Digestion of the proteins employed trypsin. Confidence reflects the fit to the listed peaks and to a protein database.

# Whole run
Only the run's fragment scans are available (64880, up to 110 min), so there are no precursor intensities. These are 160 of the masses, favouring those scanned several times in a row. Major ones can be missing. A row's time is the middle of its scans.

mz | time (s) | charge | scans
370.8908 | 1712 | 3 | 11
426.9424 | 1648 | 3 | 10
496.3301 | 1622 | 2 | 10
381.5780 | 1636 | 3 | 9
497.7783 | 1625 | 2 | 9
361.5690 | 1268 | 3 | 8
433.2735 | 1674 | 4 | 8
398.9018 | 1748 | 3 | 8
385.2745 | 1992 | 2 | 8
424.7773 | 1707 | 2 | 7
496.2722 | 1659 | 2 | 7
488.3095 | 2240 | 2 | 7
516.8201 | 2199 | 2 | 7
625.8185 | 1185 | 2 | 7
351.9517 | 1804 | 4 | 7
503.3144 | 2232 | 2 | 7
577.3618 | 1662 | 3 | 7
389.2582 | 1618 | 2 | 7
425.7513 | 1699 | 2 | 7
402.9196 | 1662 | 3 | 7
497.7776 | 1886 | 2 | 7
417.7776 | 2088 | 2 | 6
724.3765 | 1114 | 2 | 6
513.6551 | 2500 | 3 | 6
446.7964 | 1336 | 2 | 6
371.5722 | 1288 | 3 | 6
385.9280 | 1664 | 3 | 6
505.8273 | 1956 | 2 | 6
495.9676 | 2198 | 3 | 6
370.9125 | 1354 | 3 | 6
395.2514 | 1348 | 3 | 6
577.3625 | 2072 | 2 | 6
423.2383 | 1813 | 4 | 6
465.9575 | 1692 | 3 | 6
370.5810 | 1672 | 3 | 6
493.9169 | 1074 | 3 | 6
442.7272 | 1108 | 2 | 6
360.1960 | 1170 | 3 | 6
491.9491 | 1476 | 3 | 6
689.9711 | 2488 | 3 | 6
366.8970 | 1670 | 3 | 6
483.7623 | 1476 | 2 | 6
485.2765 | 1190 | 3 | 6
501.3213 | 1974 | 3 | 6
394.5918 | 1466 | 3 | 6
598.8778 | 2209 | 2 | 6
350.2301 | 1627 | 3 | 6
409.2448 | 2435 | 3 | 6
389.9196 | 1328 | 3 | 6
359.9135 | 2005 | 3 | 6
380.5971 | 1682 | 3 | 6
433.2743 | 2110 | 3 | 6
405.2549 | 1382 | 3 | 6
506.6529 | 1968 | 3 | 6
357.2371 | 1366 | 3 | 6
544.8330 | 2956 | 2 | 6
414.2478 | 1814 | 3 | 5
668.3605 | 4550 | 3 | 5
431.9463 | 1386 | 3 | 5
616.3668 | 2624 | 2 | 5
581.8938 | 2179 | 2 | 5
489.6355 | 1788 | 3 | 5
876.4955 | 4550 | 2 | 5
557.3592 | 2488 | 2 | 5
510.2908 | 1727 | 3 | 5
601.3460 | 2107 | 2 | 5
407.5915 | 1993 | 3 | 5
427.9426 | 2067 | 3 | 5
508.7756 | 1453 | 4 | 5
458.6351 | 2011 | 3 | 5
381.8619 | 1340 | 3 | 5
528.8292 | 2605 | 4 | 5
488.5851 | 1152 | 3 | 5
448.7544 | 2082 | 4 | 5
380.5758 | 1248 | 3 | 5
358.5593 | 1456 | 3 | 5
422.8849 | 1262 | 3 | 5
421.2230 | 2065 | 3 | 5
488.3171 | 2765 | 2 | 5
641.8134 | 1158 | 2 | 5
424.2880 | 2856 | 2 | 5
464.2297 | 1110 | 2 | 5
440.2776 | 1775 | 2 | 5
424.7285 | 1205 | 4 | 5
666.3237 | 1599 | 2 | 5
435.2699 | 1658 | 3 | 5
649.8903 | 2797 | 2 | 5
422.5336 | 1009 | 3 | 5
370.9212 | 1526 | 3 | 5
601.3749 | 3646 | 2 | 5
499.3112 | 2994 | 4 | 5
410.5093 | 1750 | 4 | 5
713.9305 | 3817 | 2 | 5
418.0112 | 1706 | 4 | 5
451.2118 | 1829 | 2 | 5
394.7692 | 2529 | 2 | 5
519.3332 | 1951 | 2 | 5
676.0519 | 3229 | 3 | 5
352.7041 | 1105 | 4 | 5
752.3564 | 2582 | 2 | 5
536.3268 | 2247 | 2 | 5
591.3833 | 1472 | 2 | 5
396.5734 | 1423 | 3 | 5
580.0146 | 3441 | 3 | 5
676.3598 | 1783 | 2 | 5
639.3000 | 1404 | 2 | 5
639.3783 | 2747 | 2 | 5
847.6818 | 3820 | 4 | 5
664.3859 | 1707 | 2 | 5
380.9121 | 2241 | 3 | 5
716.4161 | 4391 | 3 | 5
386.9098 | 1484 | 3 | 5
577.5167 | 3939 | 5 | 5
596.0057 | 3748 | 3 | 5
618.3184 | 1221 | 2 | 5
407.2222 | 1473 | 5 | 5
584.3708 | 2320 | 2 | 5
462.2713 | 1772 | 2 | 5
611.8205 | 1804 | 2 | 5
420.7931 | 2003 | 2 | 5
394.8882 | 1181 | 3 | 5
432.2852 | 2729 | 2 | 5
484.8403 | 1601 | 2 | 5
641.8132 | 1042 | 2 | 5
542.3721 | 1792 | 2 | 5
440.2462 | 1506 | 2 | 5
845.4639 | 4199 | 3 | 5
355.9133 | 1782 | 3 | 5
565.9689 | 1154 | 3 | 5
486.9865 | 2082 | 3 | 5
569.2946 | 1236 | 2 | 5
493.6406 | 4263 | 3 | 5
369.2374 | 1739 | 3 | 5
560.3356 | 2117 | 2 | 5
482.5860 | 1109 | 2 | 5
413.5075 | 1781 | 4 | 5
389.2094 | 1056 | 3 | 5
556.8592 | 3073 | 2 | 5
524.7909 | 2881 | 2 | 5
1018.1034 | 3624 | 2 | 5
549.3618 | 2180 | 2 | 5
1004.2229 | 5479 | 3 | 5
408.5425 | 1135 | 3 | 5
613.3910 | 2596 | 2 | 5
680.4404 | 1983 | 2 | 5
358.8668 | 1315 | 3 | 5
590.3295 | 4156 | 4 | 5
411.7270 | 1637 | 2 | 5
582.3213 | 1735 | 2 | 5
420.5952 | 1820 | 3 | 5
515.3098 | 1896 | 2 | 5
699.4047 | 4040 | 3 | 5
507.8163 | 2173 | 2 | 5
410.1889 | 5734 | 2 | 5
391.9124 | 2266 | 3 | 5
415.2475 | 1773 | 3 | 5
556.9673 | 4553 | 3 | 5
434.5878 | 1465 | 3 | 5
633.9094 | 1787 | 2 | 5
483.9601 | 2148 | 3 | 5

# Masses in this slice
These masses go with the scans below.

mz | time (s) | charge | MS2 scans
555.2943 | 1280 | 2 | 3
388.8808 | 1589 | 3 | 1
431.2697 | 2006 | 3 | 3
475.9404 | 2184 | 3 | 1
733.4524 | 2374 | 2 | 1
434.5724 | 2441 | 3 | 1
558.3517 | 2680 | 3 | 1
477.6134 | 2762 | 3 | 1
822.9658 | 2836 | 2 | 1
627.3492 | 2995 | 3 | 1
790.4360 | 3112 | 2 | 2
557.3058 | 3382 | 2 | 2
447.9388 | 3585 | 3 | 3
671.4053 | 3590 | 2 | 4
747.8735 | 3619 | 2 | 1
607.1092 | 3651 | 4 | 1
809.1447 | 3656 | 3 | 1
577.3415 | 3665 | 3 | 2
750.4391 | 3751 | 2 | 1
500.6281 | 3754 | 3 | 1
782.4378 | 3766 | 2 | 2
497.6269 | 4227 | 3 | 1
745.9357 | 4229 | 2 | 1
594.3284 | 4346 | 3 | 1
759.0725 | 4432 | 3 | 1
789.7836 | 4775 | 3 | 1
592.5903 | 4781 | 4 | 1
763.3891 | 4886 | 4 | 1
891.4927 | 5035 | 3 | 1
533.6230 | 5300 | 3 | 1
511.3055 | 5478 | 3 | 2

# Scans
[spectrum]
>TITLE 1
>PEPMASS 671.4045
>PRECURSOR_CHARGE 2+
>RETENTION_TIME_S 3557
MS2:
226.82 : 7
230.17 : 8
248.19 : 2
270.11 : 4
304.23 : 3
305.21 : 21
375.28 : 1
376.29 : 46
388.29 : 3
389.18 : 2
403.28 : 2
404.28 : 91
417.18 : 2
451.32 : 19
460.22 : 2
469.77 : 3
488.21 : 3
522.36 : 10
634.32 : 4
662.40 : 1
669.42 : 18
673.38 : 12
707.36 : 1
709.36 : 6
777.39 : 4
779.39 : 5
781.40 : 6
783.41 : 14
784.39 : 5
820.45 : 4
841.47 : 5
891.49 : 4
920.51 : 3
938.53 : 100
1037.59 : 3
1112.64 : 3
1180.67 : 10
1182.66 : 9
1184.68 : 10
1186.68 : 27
Fragment assignments: 270.11 -> internal-PGD, 305.21 -> whole tag, 376.29 -> a1, 404.28 -> b1, 417.18 -> internal-PGDF, 451.32 -> y1, 469.77 -> y6²⁺, 488.21 -> internal-PGDFA, 522.36 -> y2, 662.40 -> prec-H2O²⁺, 669.42 -> y3, 673.38 -> b4, 820.45 -> b5, 841.47 -> y5, 891.49 -> b6, 920.51 -> y6-H2O, 938.53 -> y6
Peptide candidates:
1. (+304.21)-VPGDFAK(+304.21) (confidence 99%)

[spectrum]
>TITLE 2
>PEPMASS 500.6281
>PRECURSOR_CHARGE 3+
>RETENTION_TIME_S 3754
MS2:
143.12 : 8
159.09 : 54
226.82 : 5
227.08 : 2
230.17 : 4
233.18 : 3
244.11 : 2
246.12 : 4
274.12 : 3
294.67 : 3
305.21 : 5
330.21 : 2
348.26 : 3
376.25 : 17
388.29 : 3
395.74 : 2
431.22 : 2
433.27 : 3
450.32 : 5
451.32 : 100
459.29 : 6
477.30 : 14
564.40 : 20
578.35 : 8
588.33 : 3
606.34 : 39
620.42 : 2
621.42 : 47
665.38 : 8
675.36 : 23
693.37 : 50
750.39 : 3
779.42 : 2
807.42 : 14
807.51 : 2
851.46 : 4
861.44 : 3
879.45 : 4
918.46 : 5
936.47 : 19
Fragment assignments: 159.09 -> W immonium, 244.11 -> internal-WG, 246.12 -> internal-SW-CO, 274.12 -> internal-SW, 305.21 -> whole tag, 348.26 -> a1, 376.25 -> b1, 395.74 -> y4-NH3²⁺, 451.32 -> y1, 459.29 -> b2-H2O, 477.30 -> b2, 564.40 -> y2, 578.35 -> a3, 588.33 -> b3-H2O, 606.34 -> b3, 621.42 -> y3, 665.38 -> a4, 675.36 -> b4-H2O, 693.37 -> b4, 807.51 -> y4, 851.46 -> a5, 861.44 -> b5-H2O, 879.45 -> b5, 918.46 -> b6-H2O, 936.47 -> b6
Peptide candidates:
1. (+304.21)-ATESWGIK(+304.21) (confidence 99%)

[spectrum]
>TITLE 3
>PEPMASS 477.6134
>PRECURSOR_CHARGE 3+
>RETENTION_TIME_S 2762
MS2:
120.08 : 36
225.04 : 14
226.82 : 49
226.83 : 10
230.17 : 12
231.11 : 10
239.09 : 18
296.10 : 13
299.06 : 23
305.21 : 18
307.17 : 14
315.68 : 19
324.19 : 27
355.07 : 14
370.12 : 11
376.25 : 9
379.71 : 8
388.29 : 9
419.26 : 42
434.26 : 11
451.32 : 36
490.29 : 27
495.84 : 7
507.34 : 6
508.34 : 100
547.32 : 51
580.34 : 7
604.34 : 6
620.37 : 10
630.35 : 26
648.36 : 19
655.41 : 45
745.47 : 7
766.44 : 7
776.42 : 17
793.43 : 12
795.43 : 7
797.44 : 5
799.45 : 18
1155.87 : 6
Fragment assignments: 120.08 -> F immonium, 305.21 -> whole tag, 419.26 -> b1, 451.32 -> y1, 490.29 -> b2, 508.34 -> y2, 547.32 -> b3, 620.37 -> a4, 630.35 -> b4-H2O, 648.36 -> b4, 655.41 -> y3, 766.44 -> y4-NH3, 776.42 -> b5
Peptide candidates:
1. (+304.21)-NAGTQFGK(+304.21) (confidence 99%)

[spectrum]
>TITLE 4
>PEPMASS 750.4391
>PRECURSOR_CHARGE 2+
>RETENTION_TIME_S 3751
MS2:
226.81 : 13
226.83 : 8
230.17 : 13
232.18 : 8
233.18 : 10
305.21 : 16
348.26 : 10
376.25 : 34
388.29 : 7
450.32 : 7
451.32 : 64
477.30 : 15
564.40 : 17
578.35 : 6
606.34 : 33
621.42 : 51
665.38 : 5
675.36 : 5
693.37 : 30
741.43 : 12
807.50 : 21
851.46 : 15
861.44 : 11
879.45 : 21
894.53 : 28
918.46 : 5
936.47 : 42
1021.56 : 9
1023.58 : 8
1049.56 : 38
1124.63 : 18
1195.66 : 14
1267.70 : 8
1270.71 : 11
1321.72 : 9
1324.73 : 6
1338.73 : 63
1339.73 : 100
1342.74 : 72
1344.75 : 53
Same neutral mass as scan 2, at another charge and at about the same time. The peaks in common include that scan's b3, b4, b5, b6, y1, y2, y3 and y4.
Fragment assignments: 305.21 -> whole tag, 348.26 -> a1, 376.25 -> b1, 451.32 -> y1, 477.30 -> b2, 564.40 -> y2, 578.35 -> a3, 606.34 -> b3, 621.42 -> y3, 665.38 -> a4, 675.36 -> b4-H2O, 693.37 -> b4, 741.43 -> prec-H2O²⁺, 807.50 -> y4, 851.46 -> a5, 861.44 -> b5-H2O, 879.45 -> b5, 894.53 -> y5, 918.46 -> b6-H2O, 936.47 -> b6, 1021.56 -> a7, 1023.58 -> y6, 1049.56 -> b7, 1124.63 -> y7
Peptide candidates:
1. (+304.21)-ATESWGIK(+304.21) (confidence 99%)

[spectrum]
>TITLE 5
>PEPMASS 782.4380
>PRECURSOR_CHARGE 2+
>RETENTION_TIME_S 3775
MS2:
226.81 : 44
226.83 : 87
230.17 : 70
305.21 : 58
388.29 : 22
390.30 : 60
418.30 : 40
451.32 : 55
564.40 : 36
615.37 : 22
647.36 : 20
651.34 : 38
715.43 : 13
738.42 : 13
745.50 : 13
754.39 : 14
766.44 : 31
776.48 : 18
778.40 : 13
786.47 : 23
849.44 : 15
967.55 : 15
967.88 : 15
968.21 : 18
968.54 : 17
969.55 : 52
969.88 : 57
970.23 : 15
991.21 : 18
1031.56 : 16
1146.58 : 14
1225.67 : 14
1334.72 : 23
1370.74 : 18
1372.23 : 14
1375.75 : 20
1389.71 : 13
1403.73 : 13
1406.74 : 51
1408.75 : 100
Fragment assignments: 305.21 -> whole tag, 390.30 -> a1, 418.30 -> b1, 647.36 -> b3, 715.43 -> y3, 778.40 -> b4, 786.47 -> y4, 849.44 -> b5, 1031.56 -> y6, 1146.58 -> y7
Peptide candidates:
1. (+304.21)-LDNMATK(+304.21)Y (confidence 98%)

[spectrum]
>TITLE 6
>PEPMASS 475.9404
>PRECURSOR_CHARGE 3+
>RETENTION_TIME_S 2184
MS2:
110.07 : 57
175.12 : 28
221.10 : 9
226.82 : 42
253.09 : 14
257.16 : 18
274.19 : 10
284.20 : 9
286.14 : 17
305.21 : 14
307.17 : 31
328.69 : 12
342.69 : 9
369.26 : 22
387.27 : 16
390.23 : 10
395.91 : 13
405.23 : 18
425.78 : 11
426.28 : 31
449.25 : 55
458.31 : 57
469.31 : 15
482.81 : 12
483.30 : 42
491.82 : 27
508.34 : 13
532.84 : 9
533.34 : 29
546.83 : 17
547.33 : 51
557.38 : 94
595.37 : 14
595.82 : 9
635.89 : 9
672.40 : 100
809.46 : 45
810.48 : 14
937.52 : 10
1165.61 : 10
Fragment assignments: 110.07 -> H immonium, 305.21 -> whole tag, 307.17 -> b4²⁺, 342.69 -> b5²⁺, 508.34 -> y2, 595.37 -> y3
Peptide candidates:
1. (+304.21)-HGGGAFSGK(+304.21) (confidence 90%)
Likely also present: (+304.21)-K(+304.21)NNQHDVAIVR (4+), giving 175.12 -> y1, 274.19 -> y2, 387.27 -> y3, 458.31 -> y4, 557.38 -> y5, 672.40 -> y6, 809.46 -> y7, 937.52 -> y8, 1165.61 -> y10

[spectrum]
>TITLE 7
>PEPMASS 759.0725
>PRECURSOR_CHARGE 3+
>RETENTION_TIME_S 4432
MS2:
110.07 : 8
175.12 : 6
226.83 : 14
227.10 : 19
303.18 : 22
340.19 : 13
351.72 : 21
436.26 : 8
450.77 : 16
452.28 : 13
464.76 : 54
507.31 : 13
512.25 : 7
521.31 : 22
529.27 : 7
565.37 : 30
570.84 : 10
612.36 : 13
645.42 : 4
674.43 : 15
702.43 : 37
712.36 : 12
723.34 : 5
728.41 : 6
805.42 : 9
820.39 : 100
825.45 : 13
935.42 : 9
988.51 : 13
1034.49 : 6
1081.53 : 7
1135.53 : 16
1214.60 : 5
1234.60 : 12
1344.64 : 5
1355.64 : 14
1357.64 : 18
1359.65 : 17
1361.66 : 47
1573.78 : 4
Fragment assignments: 110.07 -> H immonium, 175.12 -> y1, 227.10 -> internal-PE, 303.18 -> y3, 340.19 -> internal-PEI, 351.72 -> b3²⁺, 452.28 -> b1, 464.76 -> b5²⁺, 521.31 -> b6²⁺, 565.37 -> b2, 570.84 -> b7²⁺, 612.36 -> b8-H2O²⁺, 674.43 -> a3, 702.43 -> b3, 723.34 -> y7, 728.41 -> b10²⁺, 820.39 -> y8, 935.42 -> y9, 1034.49 -> y10, 1135.53 -> y11, 1234.60 -> y12, 1573.78 -> y15
Peptide candidates:
1. (+304.21)-FLHPEIVTVDPGYAEAGR (confidence 99%)
Likely also present: (+304.21)-MFELYPEQR (2+), giving 529.27 -> y4, 712.36 -> b3, 805.42 -> y6, 825.45 -> b4, 988.51 -> b5, 1081.53 -> y8, 1214.60 -> b7

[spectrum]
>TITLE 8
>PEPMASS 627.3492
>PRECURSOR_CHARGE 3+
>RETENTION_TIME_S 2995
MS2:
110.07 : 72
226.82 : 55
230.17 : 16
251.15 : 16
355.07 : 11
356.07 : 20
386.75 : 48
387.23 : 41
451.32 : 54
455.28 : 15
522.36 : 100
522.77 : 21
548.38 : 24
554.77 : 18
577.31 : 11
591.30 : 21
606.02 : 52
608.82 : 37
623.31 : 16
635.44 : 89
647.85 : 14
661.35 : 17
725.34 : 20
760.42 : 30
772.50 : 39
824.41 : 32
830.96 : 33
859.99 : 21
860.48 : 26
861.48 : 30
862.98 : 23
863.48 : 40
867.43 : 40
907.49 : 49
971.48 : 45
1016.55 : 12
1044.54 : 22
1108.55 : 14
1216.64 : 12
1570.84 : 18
Fragment assignments: 110.07 -> H immonium, 251.15 -> internal-HL, 386.75 -> y4²⁺, 451.32 -> y1, 455.28 -> y5²⁺, 522.36 -> y2, 554.77 -> b7²⁺, 606.02 -> prec-CH4SO³⁺, 623.31 -> b8²⁺, 635.44 -> y3, 661.35 -> b4-CH4SO, 725.34 -> b4, 760.42 -> b5-CH4SO, 772.50 -> y4, 824.41 -> b5, 907.49 -> b6-CH4SO, 971.48 -> b6, 1044.54 -> b7-CH4SO, 1108.55 -> b7
Peptide candidates:
1. (+304.21)-M(+15.99)GSEVFHHLAK(+304.21) (confidence 99%)

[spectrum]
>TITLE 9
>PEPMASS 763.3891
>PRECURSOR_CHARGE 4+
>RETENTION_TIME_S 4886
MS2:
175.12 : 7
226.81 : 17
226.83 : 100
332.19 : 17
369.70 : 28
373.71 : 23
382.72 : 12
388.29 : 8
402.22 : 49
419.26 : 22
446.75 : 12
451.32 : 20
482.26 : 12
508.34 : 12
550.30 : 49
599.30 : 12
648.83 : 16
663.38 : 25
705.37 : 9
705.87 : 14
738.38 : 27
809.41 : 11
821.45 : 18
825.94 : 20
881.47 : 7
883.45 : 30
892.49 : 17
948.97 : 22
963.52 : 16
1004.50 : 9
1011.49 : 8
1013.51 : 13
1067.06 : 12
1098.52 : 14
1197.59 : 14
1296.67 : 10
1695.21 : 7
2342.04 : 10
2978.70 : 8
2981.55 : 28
Fragment assignments: 175.12 -> y1, 419.26 -> b1, 550.30 -> b2, 663.38 -> b3, 738.38 -> y7-CH4SO, 821.45 -> b5, 892.49 -> b6, 963.52 -> b7
Peptide candidates:
1. (+304.21)-NMITGAAQMDGAILVVAATDGPM(+15.99)PQTR with an M+1 precursor (confidence 50%)
2. (+304.21)-NMITGAAQM(+15.99)DGAILVVAATDGPMPQTR with an M+1 precursor (confidence 15%)
3. (+304.21)-NMITGAAQMDGAILVVAATDGPM(+15.99)PQ(+0.98)TR (confidence 10%)
4. (+304.21)-NMITGAAQ(+0.98)MDGAILVVAATDGPM(+15.99)PQTR (confidence 5%)
5. something else (confidence 20%)

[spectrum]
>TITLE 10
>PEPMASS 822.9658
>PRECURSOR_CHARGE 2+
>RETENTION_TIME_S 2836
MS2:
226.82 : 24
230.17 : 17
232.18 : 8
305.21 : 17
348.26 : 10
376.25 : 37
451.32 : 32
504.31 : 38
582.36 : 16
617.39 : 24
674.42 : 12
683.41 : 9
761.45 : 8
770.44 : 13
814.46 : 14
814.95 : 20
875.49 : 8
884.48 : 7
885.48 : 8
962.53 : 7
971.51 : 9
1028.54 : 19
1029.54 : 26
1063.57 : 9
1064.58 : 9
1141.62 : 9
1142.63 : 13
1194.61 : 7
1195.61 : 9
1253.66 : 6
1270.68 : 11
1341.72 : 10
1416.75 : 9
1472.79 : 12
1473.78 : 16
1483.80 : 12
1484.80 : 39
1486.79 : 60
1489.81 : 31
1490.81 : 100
Fragment assignments: 305.21 -> whole tag, 348.26 -> a1, 376.25 -> b1, 451.32 -> y1, 504.31 -> b2, 582.36 -> y2, 617.39 -> b3, 674.42 -> b4, 683.41 -> y3, 761.45 -> b5, 770.44 -> y4, 814.46 -> prec-NH3²⁺, 814.95 -> prec-NH3²⁺ isotope, 875.49 -> b6, 884.48 -> y5, 885.48 -> y5 isotope, 962.53 -> b7, 971.51 -> y6, 1028.54 -> y7, 1063.57 -> b8, 1064.58 -> b8 isotope, 1141.62 -> y8, 1194.61 -> b9, 1195.61 -> b9 isotope
Peptide candidates:
1. (+304.21)-AQLGSNSTMK(+304.21) (confidence 99%)

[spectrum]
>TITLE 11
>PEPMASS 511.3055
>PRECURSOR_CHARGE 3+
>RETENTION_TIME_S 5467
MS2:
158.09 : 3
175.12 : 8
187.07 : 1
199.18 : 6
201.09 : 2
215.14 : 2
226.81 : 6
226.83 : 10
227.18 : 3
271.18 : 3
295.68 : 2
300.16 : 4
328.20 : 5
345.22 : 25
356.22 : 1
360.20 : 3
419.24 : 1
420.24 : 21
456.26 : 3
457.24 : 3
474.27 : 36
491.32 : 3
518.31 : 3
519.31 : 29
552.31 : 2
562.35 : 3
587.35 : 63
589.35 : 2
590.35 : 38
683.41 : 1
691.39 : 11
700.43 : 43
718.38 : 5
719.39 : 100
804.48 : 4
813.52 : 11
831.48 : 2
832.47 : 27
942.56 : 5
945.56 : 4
Fragment assignments: 158.09 -> y1-NH3, 175.12 -> y1, 187.07 -> internal-EG, 199.18 -> internal-IL-CO, 201.09 -> internal-AE, 227.18 -> internal-IL, 271.18 -> y2-NH3, 300.16 -> internal-VAE, 328.20 -> y3-NH3, 345.22 -> y3, 356.22 -> internal-EIL, 420.24 -> b1, 456.26 -> y4-H2O, 457.24 -> y4-NH3, 474.27 -> y4, 491.32 -> a2, 519.31 -> b2, 562.35 -> a3, 587.35 -> y5, 590.35 -> b3, 683.41 -> y6-NH3, 691.39 -> a4, 700.43 -> y6, 719.39 -> b4, 804.48 -> a5, 813.52 -> y7, 832.47 -> b5, 942.56 -> y8, 945.56 -> b6
Peptide candidates:
1. (+304.21)-DVAEILLEGLR (confidence 99%)

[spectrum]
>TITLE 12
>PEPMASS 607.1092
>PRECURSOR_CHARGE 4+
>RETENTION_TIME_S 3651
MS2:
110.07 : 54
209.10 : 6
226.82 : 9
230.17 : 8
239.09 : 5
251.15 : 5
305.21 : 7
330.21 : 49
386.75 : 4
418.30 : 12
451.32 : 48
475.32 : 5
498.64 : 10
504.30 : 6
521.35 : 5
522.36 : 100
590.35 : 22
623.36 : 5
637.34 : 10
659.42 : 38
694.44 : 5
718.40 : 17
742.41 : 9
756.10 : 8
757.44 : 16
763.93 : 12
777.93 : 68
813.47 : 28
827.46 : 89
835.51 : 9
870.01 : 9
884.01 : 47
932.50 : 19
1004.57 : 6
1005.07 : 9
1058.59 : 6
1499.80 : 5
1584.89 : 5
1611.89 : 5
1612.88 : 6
Fragment assignments: 110.07 -> H immonium, 209.10 -> internal-HA, 251.15 -> internal-IH, 305.21 -> whole tag, 330.21 -> y3²⁺, 386.75 -> y4²⁺, 418.30 -> b1, 451.32 -> y1, 475.32 -> b2, 498.64 -> y11³⁺, 522.36 -> y2, 590.35 -> b3, 637.34 -> b9²⁺, 659.42 -> y3, 718.40 -> b4, 742.41 -> b11²⁺, 777.93 -> b12²⁺, 827.46 -> b13²⁺, 884.01 -> b14²⁺, 932.50 -> b6, 1004.57 -> y16²⁺, 1005.07 -> y16²⁺ isotope
Peptide candidates:
1. (+304.21)-LGDQVDGQRPLAVIHAK(+304.21) (confidence 99%)

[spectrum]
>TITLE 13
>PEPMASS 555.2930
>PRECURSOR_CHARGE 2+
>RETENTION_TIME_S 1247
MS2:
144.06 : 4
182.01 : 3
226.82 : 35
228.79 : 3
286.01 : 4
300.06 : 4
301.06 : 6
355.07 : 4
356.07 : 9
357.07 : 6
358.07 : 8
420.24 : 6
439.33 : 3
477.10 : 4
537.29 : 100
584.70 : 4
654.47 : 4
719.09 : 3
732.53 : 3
Fragment assignments: none made
Peptide candidates: not identified

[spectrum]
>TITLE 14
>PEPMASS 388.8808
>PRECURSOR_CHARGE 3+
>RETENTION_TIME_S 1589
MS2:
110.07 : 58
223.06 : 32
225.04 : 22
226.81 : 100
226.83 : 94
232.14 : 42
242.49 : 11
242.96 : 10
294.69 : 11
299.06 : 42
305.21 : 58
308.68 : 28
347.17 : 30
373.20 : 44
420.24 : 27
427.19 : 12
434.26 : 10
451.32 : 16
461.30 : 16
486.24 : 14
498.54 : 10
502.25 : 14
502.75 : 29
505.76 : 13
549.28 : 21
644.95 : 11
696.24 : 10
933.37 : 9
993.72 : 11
Fragment assignments: 232.14 -> y2, 305.21 -> whole tag, 308.68 -> y5²⁺, 347.17 -> y3, 373.20 -> y6²⁺, 420.24 -> b1, 486.24 -> y4-NH3, 549.28 -> b2
Peptide candidates:
1. (+304.21)-DELRDGR (confidence 75%)
2. something else (confidence 25%)

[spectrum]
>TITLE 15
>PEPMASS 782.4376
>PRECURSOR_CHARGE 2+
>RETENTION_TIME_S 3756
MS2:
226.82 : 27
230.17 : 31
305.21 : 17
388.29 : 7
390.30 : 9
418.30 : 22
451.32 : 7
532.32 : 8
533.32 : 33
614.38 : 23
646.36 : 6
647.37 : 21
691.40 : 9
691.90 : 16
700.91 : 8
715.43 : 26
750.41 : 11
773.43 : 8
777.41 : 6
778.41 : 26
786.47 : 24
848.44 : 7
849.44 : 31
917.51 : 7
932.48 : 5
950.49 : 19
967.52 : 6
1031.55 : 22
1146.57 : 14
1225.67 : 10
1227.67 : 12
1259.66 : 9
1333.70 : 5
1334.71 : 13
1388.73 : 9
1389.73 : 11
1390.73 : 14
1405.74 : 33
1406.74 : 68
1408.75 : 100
The same precursor as scan 5 and at about the same time. Shared peaks include scan 5's b1, b3, b4, b5, y3, y4, y6 and y7.
Fragment assignments: 305.21 -> whole tag, 390.30 -> a1, 418.30 -> b1, 533.32 -> b2, 614.38 -> y2, 647.37 -> b3, 691.90 -> b7²⁺, 715.43 -> y3, 750.41 -> a4, 773.43 -> prec-H2O²⁺, 778.41 -> b4, 786.47 -> y4, 849.44 -> b5, 917.51 -> y5, 932.48 -> b6-H2O, 950.49 -> b6, 1031.55 -> y6, 1146.57 -> y7
Peptide candidates:
1. (+304.21)-LDNMATK(+304.21)Y (confidence 99%)

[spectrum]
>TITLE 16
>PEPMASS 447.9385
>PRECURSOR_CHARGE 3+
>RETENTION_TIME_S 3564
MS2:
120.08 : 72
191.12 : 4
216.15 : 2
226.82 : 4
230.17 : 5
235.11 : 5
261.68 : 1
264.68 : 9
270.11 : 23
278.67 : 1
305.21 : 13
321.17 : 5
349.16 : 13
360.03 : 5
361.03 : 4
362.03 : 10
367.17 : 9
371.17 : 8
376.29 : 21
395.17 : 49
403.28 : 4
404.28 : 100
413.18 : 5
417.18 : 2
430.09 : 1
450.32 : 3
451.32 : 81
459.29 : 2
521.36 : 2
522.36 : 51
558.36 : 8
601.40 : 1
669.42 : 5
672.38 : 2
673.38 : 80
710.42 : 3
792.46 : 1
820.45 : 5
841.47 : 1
The same neutral mass as scan 1, at another charge and at about the same time. Recurring here: scan 1's b1, b4, b5, y1, y2, y3 and y5.
Fragment assignments: 120.08 -> F immonium, 261.68 -> y2²⁺, 270.11 -> internal-PGD, 305.21 -> whole tag, 376.29 -> a1, 404.28 -> b1, 417.18 -> internal-PGDF, 451.32 -> y1, 522.36 -> y2, 558.36 -> b3, 669.42 -> y3, 673.38 -> b4, 792.46 -> a5, 820.45 -> b5, 841.47 -> y5
Peptide candidates:
1. (+304.21)-VPGDFAK(+304.21) (confidence 99%)

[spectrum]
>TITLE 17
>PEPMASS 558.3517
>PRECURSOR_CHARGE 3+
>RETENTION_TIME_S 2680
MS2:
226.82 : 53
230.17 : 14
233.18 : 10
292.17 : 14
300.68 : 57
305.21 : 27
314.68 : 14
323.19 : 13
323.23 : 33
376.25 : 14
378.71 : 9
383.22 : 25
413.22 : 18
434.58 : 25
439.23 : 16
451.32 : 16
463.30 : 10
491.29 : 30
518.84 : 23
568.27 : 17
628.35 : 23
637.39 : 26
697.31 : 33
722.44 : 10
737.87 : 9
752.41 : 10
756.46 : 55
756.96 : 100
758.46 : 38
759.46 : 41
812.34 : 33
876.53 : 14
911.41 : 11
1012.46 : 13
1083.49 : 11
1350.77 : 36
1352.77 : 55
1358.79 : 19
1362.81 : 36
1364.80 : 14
Fragment assignments: 305.21 -> whole tag, 376.25 -> b1, 451.32 -> y1, 518.84 -> b4²⁺, 637.39 -> y3, 752.41 -> y4
Peptide candidates:
1. (+304.21)-ALK(+304.21)DGEK(+304.21) (confidence 90%)

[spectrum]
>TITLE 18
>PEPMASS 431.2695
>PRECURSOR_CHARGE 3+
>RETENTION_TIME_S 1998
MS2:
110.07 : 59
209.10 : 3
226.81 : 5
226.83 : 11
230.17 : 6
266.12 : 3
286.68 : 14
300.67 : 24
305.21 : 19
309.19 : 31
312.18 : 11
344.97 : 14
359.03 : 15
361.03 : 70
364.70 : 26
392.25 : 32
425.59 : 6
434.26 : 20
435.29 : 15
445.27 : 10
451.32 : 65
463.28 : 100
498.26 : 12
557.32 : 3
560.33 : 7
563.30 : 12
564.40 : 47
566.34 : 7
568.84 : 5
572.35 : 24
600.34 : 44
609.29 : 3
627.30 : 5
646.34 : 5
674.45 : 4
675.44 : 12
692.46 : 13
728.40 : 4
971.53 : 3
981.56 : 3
Fragment assignments: none made
Peptide candidates: unidentified

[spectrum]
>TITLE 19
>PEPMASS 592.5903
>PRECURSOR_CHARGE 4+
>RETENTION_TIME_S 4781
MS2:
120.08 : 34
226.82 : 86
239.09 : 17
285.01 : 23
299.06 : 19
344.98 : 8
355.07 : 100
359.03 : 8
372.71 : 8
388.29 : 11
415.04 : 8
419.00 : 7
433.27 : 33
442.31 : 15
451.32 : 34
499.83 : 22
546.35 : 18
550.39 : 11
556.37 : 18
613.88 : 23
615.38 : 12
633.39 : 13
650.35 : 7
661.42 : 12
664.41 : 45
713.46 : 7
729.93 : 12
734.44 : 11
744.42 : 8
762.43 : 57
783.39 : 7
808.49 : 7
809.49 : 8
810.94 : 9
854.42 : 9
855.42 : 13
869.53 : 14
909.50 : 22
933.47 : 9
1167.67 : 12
Fragment assignments: 120.08 -> F immonium, 433.27 -> b1, 442.31 -> y2²⁺, 451.32 -> y1, 499.83 -> y3²⁺, 546.35 -> b2, 556.37 -> y4²⁺, 613.88 -> y5²⁺, 615.38 -> b3-H2O, 633.39 -> b3, 661.42 -> internal-IDK(+304.21), 664.41 -> y6²⁺, 729.93 -> y7²⁺, 734.44 -> a4, 744.42 -> b4-H2O, 762.43 -> b4, 909.50 -> b5
Peptide candidates:
1. (+304.21)-QLSEFMTDIDK(+304.21)K(+304.21) (confidence 99%)

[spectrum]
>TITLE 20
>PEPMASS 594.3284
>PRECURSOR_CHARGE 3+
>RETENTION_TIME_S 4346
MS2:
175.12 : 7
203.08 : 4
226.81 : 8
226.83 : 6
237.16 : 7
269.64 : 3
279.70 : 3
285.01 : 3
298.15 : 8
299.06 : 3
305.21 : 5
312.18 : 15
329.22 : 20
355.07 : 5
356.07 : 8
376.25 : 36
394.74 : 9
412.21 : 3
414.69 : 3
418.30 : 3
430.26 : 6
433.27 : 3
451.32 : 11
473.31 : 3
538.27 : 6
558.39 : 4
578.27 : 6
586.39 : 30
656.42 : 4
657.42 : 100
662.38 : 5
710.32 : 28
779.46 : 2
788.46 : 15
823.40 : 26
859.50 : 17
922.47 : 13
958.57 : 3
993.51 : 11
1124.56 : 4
Fragment assignments: 175.12 -> y1, 203.08 -> internal-AM, 269.64 -> y4²⁺, 298.15 -> y5²⁺, 305.21 -> whole tag, 312.18 -> y2, 376.25 -> b1, 412.21 -> y7²⁺, 473.31 -> b2, 538.27 -> y4, 558.39 -> a3, 578.27 -> y5-NH3, 586.39 -> b3, 657.42 -> b4, 710.32 -> y6, 788.46 -> b5, 823.40 -> y7, 859.50 -> b6, 922.47 -> y8, 958.57 -> b7, 993.51 -> y9, 1124.56 -> y10
Peptide candidates:
1. (+304.21)-APIAMAVLDGPEHR (confidence 99%)

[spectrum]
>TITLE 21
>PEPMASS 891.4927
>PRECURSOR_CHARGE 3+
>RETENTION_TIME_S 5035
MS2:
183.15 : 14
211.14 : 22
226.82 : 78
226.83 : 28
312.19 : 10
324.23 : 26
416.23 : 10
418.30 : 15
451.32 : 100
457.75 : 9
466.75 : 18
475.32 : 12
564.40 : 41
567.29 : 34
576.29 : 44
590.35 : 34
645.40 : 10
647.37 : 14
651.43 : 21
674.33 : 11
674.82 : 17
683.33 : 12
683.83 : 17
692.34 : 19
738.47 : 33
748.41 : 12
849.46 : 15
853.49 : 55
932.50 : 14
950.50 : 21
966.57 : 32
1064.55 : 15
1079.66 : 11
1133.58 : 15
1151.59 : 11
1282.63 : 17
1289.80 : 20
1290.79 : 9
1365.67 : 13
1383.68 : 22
Fragment assignments: 183.15 -> internal-PI-CO, 211.14 -> internal-PI, 312.19 -> internal-TPI, 324.23 -> internal-PIL, 418.30 -> b1, 451.32 -> y1, 475.32 -> b2, 564.40 -> y2, 590.35 -> b3, 645.40 -> y9²⁺, 647.37 -> b4, 651.43 -> y3, 738.47 -> y4, 748.41 -> b5, 849.46 -> b6, 853.49 -> y5, 932.50 -> b7-H2O, 950.50 -> b7, 966.57 -> y6, 1064.55 -> b8, 1079.66 -> y7, 1133.58 -> b9-H2O, 1151.59 -> b9, 1282.63 -> b10, 1289.80 -> y9, 1365.67 -> b11-H2O, 1383.68 -> b11
Peptide candidates:
1. (+304.21)-LGN(+0.98)GTTTNSMTPILIDSSIK(+304.21) (confidence 99%)

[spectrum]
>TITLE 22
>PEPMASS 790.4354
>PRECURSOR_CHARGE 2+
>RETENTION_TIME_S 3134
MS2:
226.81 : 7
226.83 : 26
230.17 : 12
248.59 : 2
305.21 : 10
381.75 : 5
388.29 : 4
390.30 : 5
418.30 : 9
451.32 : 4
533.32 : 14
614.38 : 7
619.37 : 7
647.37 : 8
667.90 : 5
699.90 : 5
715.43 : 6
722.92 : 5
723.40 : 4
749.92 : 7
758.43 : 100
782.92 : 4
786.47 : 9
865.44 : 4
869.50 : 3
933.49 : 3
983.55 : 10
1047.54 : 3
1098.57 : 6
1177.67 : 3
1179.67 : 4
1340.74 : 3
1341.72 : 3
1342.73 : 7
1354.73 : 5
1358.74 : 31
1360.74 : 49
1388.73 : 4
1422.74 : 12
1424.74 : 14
Compared with scan 5, the neutral mass is about 15.99 Da heavier. The peaks in common include scan 5's b1, b3, y3 and y4. Shifted by that mass: scan 5's b5 to 865.44, y6 to 1047.54.
Fragment assignments: 305.21 -> whole tag, 390.30 -> a1, 418.30 -> b1, 533.32 -> b2, 614.38 -> y2, 619.37 -> a3, 647.37 -> b3, 699.90 -> b7²⁺, 715.43 -> y3, 758.43 -> prec-CH4SO²⁺, 786.47 -> y4, 865.44 -> b5, 869.50 -> y5-CH4SO, 933.49 -> y5, 983.55 -> y6-CH4SO, 1047.54 -> y6, 1098.57 -> y7-CH4SO
Peptide candidates:
1. (+304.21)-LDNM(+15.99)ATK(+304.21)Y (confidence 99%)

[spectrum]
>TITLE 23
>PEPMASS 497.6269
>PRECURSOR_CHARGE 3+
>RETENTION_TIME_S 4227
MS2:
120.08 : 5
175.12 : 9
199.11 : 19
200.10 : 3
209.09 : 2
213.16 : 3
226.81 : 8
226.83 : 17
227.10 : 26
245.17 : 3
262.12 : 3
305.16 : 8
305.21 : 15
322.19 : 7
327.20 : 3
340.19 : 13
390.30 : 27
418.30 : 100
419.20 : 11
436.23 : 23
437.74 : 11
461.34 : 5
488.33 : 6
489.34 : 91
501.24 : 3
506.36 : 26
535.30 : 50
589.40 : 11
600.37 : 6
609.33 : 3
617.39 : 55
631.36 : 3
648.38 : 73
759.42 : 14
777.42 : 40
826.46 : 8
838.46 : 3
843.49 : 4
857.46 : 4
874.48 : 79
Fragment assignments: 120.08 -> F immonium, 175.12 -> y1, 199.11 -> internal-PE-CO, 200.10 -> internal-AQ, 209.09 -> internal-PE-H2O, 213.16 -> internal-LV, 227.10 -> internal-PE, 262.12 -> internal-NF, 305.16 -> y2-NH3, 305.21 -> whole tag, 322.19 -> y2, 327.20 -> internal-LVN, 340.19 -> internal-PEL, 390.30 -> a1, 418.30 -> b1, 419.20 -> y3-NH3, 436.23 -> y3, 437.74 -> y7²⁺, 461.34 -> a2, 489.34 -> b2, 535.30 -> y4, 589.40 -> a3, 600.37 -> b3-NH3, 617.39 -> b3, 631.36 -> y5-NH3, 648.38 -> y5, 759.42 -> y6-H2O, 777.42 -> y6, 826.46 -> b5-NH3, 843.49 -> b5, 857.46 -> y7-NH3, 874.48 -> y7
Peptide candidates:
1. (+304.21)-IAQPELVNFR (confidence 99%)

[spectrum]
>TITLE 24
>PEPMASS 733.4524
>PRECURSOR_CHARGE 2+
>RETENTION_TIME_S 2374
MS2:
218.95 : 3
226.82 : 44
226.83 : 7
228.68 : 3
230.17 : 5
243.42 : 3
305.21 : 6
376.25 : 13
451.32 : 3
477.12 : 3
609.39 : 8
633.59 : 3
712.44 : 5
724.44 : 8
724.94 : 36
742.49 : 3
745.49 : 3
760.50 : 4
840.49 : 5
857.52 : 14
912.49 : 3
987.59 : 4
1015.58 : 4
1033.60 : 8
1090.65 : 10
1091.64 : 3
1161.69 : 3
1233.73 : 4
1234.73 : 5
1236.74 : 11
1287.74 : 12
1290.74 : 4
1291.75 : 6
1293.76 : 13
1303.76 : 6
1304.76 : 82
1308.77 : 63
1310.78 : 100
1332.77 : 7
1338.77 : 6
Fragment assignments: 305.21 -> whole tag, 376.25 -> b1, 451.32 -> y1, 609.39 -> y3, 724.44 -> prec-H2O²⁺, 724.94 -> prec-NH3²⁺, 742.49 -> b4, 840.49 -> b5-NH3, 857.52 -> b5, 987.59 -> a7, 1015.58 -> b7, 1090.65 -> y7
Peptide candidates:
1. (+304.21)-APLRDSAK(+304.21) (confidence 90%)

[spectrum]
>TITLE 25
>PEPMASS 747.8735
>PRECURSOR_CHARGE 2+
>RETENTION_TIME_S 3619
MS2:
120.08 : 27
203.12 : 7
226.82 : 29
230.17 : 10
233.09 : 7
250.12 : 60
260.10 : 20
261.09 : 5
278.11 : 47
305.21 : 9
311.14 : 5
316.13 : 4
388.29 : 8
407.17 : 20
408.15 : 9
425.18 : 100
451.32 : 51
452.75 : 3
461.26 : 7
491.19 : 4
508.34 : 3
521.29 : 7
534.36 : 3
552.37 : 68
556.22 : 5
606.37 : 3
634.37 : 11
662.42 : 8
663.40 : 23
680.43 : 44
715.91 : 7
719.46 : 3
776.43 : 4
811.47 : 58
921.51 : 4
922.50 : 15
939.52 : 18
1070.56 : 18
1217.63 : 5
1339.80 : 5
Fragment assignments: 120.08 -> F immonium, 250.12 -> a2, 260.10 -> b2-H2O, 261.09 -> b2-NH3, 278.11 -> b2, 305.21 -> whole tag, 311.14 -> internal-YF, 407.17 -> b3-H2O, 408.15 -> b3-NH3, 425.18 -> b3, 451.32 -> y1, 461.26 -> y5-H2O²⁺, 534.36 -> y2-H2O, 552.37 -> y2, 556.22 -> b4, 662.42 -> y3-H2O, 663.40 -> y3-NH3, 680.43 -> y3, 811.47 -> y4, 921.51 -> y5-H2O, 922.50 -> y5-NH3, 939.52 -> y5, 1070.56 -> y6, 1217.63 -> y7
Peptide candidates:
1. NYFMQMQTK(+304.21) (confidence 99%)

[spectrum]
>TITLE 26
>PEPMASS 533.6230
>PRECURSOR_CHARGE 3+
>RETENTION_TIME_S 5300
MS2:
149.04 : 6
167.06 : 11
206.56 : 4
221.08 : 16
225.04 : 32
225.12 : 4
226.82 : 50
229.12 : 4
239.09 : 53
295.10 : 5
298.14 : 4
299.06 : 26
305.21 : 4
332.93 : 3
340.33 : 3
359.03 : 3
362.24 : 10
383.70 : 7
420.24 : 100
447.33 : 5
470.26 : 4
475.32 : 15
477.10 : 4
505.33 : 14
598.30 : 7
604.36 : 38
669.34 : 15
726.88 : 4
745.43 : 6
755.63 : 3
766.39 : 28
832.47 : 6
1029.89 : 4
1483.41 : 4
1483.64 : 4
Fragment assignments: 298.14 -> internal-PAE, 305.21 -> whole tag, 362.24 -> b1, 383.70 -> y6²⁺, 447.33 -> a2, 475.32 -> b2, 598.30 -> y4, 604.36 -> b3, 669.34 -> y5, 766.39 -> y6, 832.47 -> b5
Peptide candidates:
1. (+304.21)-GLEIDPAEFFR with an M+1 precursor (confidence 99%)

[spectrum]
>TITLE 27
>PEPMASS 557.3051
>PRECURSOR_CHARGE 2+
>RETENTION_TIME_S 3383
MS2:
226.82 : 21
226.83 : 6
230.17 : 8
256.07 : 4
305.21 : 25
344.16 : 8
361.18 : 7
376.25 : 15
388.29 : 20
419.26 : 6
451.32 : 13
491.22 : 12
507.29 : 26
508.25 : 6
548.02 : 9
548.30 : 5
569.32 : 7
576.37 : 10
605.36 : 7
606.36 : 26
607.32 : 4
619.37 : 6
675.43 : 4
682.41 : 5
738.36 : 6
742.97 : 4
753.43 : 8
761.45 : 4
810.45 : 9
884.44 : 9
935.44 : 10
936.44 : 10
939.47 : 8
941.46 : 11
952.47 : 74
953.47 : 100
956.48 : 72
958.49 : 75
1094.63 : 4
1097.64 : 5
Fragment assignments: 305.21 -> whole tag, 344.16 -> y3-NH3, 361.18 -> y3, 376.25 -> b1, 491.22 -> y4-NH3, 507.29 -> b2, 508.25 -> y4, 548.30 -> prec-H2O²⁺, 606.36 -> b3, 607.32 -> y5, 738.36 -> y6, 753.43 -> b4, 810.45 -> b5
Peptide candidates:
1. (+304.21)-AMVFGER (confidence 99%)

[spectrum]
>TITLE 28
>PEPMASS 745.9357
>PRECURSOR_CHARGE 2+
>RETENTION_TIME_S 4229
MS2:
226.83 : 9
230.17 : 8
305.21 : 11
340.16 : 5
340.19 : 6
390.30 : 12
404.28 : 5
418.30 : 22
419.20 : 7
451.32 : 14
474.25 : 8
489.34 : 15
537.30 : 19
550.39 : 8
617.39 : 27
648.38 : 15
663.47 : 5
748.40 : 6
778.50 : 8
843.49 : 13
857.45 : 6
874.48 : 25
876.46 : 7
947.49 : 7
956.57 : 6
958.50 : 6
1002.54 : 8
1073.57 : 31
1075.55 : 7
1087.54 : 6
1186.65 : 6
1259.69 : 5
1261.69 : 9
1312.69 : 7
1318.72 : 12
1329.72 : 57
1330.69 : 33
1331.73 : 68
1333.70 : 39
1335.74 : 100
Same neutral mass as scan 23, at another charge and at about the same time. Shared peaks include that scan's b1, b2, b3, b5, y5 and y7.
Fragment assignments: 305.21 -> whole tag, 340.19 -> internal-PEL, 390.30 -> a1, 418.30 -> b1, 419.20 -> y3-NH3, 489.34 -> b2, 617.39 -> b3, 648.38 -> y5, 843.49 -> b5, 857.45 -> y7-NH3, 874.48 -> y7, 956.57 -> b6, 1002.54 -> y8, 1073.57 -> y9
Peptide candidates:
1. (+304.21)-IAQPELVNFR (confidence 99%)
Likely also present: (+304.21)-MTPGGQAQIGNVDLVK(+304.21) (3+), giving 451.32 -> y1, 537.30 -> b2, 550.39 -> y2, 663.47 -> y3, 748.40 -> b5, 778.50 -> y4, 876.46 -> b6, 947.49 -> b7, 1075.55 -> b8

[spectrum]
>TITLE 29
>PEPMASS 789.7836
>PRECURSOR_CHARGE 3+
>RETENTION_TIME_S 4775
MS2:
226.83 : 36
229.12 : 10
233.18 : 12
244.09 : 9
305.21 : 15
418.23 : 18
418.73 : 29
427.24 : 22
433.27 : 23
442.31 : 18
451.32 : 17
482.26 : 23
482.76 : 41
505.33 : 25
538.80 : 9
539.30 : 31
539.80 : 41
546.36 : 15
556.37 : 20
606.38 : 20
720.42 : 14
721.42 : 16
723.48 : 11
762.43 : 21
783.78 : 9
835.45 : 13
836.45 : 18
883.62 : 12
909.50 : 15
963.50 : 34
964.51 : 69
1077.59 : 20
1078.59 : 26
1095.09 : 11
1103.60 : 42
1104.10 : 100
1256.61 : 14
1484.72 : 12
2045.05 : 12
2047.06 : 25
The same neutral mass as scan 19, in a different charge state and at about the same time. Recurring here: that scan's b1, b2, b4, b5, y1, y2²⁺ and y4²⁺.
Fragment assignments: 305.21 -> whole tag, 433.27 -> b1, 442.31 -> y2²⁺, 451.32 -> y1, 546.36 -> b2, 556.37 -> y4²⁺, 762.43 -> b4, 783.78 -> prec-H2O³⁺, 883.62 -> y2, 909.50 -> b5, 1256.61 -> b8, 1484.72 -> b10
Peptide candidates:
1. (+304.21)-QLSEFMTDIDK(+304.21)K(+304.21) (confidence 99%)

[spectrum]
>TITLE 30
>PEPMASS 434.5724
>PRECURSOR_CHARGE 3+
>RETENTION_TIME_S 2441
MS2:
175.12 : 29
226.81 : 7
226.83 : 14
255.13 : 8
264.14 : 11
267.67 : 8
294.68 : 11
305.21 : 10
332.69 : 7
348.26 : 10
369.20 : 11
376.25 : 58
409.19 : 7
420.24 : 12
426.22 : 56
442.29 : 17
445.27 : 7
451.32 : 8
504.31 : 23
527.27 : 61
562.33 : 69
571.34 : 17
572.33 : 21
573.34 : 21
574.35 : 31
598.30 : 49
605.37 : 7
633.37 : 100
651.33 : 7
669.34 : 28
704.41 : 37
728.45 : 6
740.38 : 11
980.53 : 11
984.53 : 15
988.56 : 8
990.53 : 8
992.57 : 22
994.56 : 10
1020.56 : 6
Fragment assignments: 175.12 -> y1, 255.13 -> y5-H2O²⁺, 264.14 -> y5²⁺, 305.21 -> whole tag, 348.26 -> a1, 369.20 -> y3, 376.25 -> b1, 409.19 -> y4-NH3, 426.22 -> y4, 527.27 -> y5, 562.33 -> b2, 598.30 -> y6, 605.37 -> a3, 633.37 -> b3, 651.33 -> y7-H2O, 669.34 -> y7, 704.41 -> b4, 740.38 -> y8, 990.53 -> b8
Peptide candidates:
1. (+304.21)-AWAAATGGHR (confidence 99%)

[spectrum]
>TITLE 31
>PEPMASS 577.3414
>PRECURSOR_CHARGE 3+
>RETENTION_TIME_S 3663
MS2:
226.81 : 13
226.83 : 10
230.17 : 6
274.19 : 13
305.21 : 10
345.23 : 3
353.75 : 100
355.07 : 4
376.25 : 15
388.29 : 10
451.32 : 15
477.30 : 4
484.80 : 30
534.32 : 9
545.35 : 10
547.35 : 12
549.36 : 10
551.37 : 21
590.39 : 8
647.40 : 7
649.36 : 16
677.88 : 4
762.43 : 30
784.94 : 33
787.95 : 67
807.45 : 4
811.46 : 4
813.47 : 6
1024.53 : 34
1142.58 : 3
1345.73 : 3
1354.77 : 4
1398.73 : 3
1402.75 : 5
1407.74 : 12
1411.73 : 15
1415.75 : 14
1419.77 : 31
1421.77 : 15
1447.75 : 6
Fragment assignments: 305.21 -> whole tag, 345.23 -> y3-NH3²⁺, 353.75 -> y3²⁺, 376.25 -> b1, 451.32 -> y1, 477.30 -> b2, 484.80 -> y5²⁺, 534.32 -> b3, 590.39 -> y2-NH3, 647.40 -> b4, 677.88 -> y9²⁺, 762.43 -> b5, 1024.53 -> b7, 1354.77 -> y9
Peptide candidates:
1. (+304.21)-ATGIDFDVRK(+304.21) (confidence 99%)

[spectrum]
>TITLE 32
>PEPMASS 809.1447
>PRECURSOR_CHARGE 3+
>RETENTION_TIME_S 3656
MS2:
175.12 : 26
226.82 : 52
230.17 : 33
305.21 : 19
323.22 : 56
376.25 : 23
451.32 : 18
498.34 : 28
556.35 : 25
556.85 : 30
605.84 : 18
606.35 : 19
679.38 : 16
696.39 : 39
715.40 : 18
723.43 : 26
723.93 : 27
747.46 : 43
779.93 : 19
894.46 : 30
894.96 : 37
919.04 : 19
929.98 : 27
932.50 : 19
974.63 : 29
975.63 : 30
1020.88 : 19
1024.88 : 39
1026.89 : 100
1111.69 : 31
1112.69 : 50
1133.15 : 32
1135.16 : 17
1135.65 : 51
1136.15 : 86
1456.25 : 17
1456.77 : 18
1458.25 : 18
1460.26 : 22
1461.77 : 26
Fragment assignments: 305.21 -> whole tag, 451.32 -> y1, 747.46 -> y11²⁺, 932.50 -> b6
Peptide candidates:
1. (+304.21)-LGDQVDGQRPLAVIHAK(+304.21) (confidence 60%)
2. something else (confidence 40%)

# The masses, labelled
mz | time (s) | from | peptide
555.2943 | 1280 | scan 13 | unknown
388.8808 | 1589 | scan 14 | (+304.21)-DELRDGR (uncertain)
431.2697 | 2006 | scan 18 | unknown
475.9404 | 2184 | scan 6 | (+304.21)-HGGGAFSGK(+304.21)
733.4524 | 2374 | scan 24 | (+304.21)-APLRDSAK(+304.21)
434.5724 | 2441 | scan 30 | (+304.21)-AWAAATGGHR
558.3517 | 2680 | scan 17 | (+304.21)-ALK(+304.21)DGEK(+304.21)
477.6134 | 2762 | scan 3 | (+304.21)-NAGTQFGK(+304.21)
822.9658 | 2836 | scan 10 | (+304.21)-AQLGSNSTMK(+304.21)
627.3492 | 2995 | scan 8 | (+304.21)-M(+15.99)GSEVFHHLAK(+304.21)
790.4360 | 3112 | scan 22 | (+304.21)-LDNM(+15.99)ATK(+304.21)Y
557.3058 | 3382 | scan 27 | (+304.21)-AMVFGER
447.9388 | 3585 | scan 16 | (+304.21)-VPGDFAK(+304.21)
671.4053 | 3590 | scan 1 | (+304.21)-VPGDFAK(+304.21)
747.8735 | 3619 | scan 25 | NYFMQMQTK(+304.21)
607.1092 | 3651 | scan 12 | (+304.21)-LGDQVDGQRPLAVIHAK(+304.21)
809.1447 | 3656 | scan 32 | (+304.21)-LGDQVDGQRPLAVIHAK(+304.21) (uncertain)
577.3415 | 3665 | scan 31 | (+304.21)-ATGIDFDVRK(+304.21)
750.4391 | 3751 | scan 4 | (+304.21)-ATESWGIK(+304.21)
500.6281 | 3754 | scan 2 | (+304.21)-ATESWGIK(+304.21)
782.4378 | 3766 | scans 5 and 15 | (+304.21)-LDNMATK(+304.21)Y
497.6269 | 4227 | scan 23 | (+304.21)-IAQPELVNFR
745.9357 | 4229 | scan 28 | (+304.21)-IAQPELVNFR
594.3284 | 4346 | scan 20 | (+304.21)-APIAMAVLDGPEHR
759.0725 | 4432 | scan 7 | (+304.21)-FLHPEIVTVDPGYAEAGR
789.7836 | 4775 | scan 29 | (+304.21)-QLSEFMTDIDK(+304.21)K(+304.21)
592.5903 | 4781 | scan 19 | (+304.21)-QLSEFMTDIDK(+304.21)K(+304.21)
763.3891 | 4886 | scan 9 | (+304.21)-NMITGAAQMDGAILVVAATDGPM(+15.99)PQTR with an M+1 precursor (modification uncertain)
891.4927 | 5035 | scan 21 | (+304.21)-LGN(+0.98)GTTTNSMTPILIDSSIK(+304.21)
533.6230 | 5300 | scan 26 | (+304.21)-GLEIDPAEFFR with an M+1 precursor
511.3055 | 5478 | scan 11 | (+304.21)-DVAEILLEGLR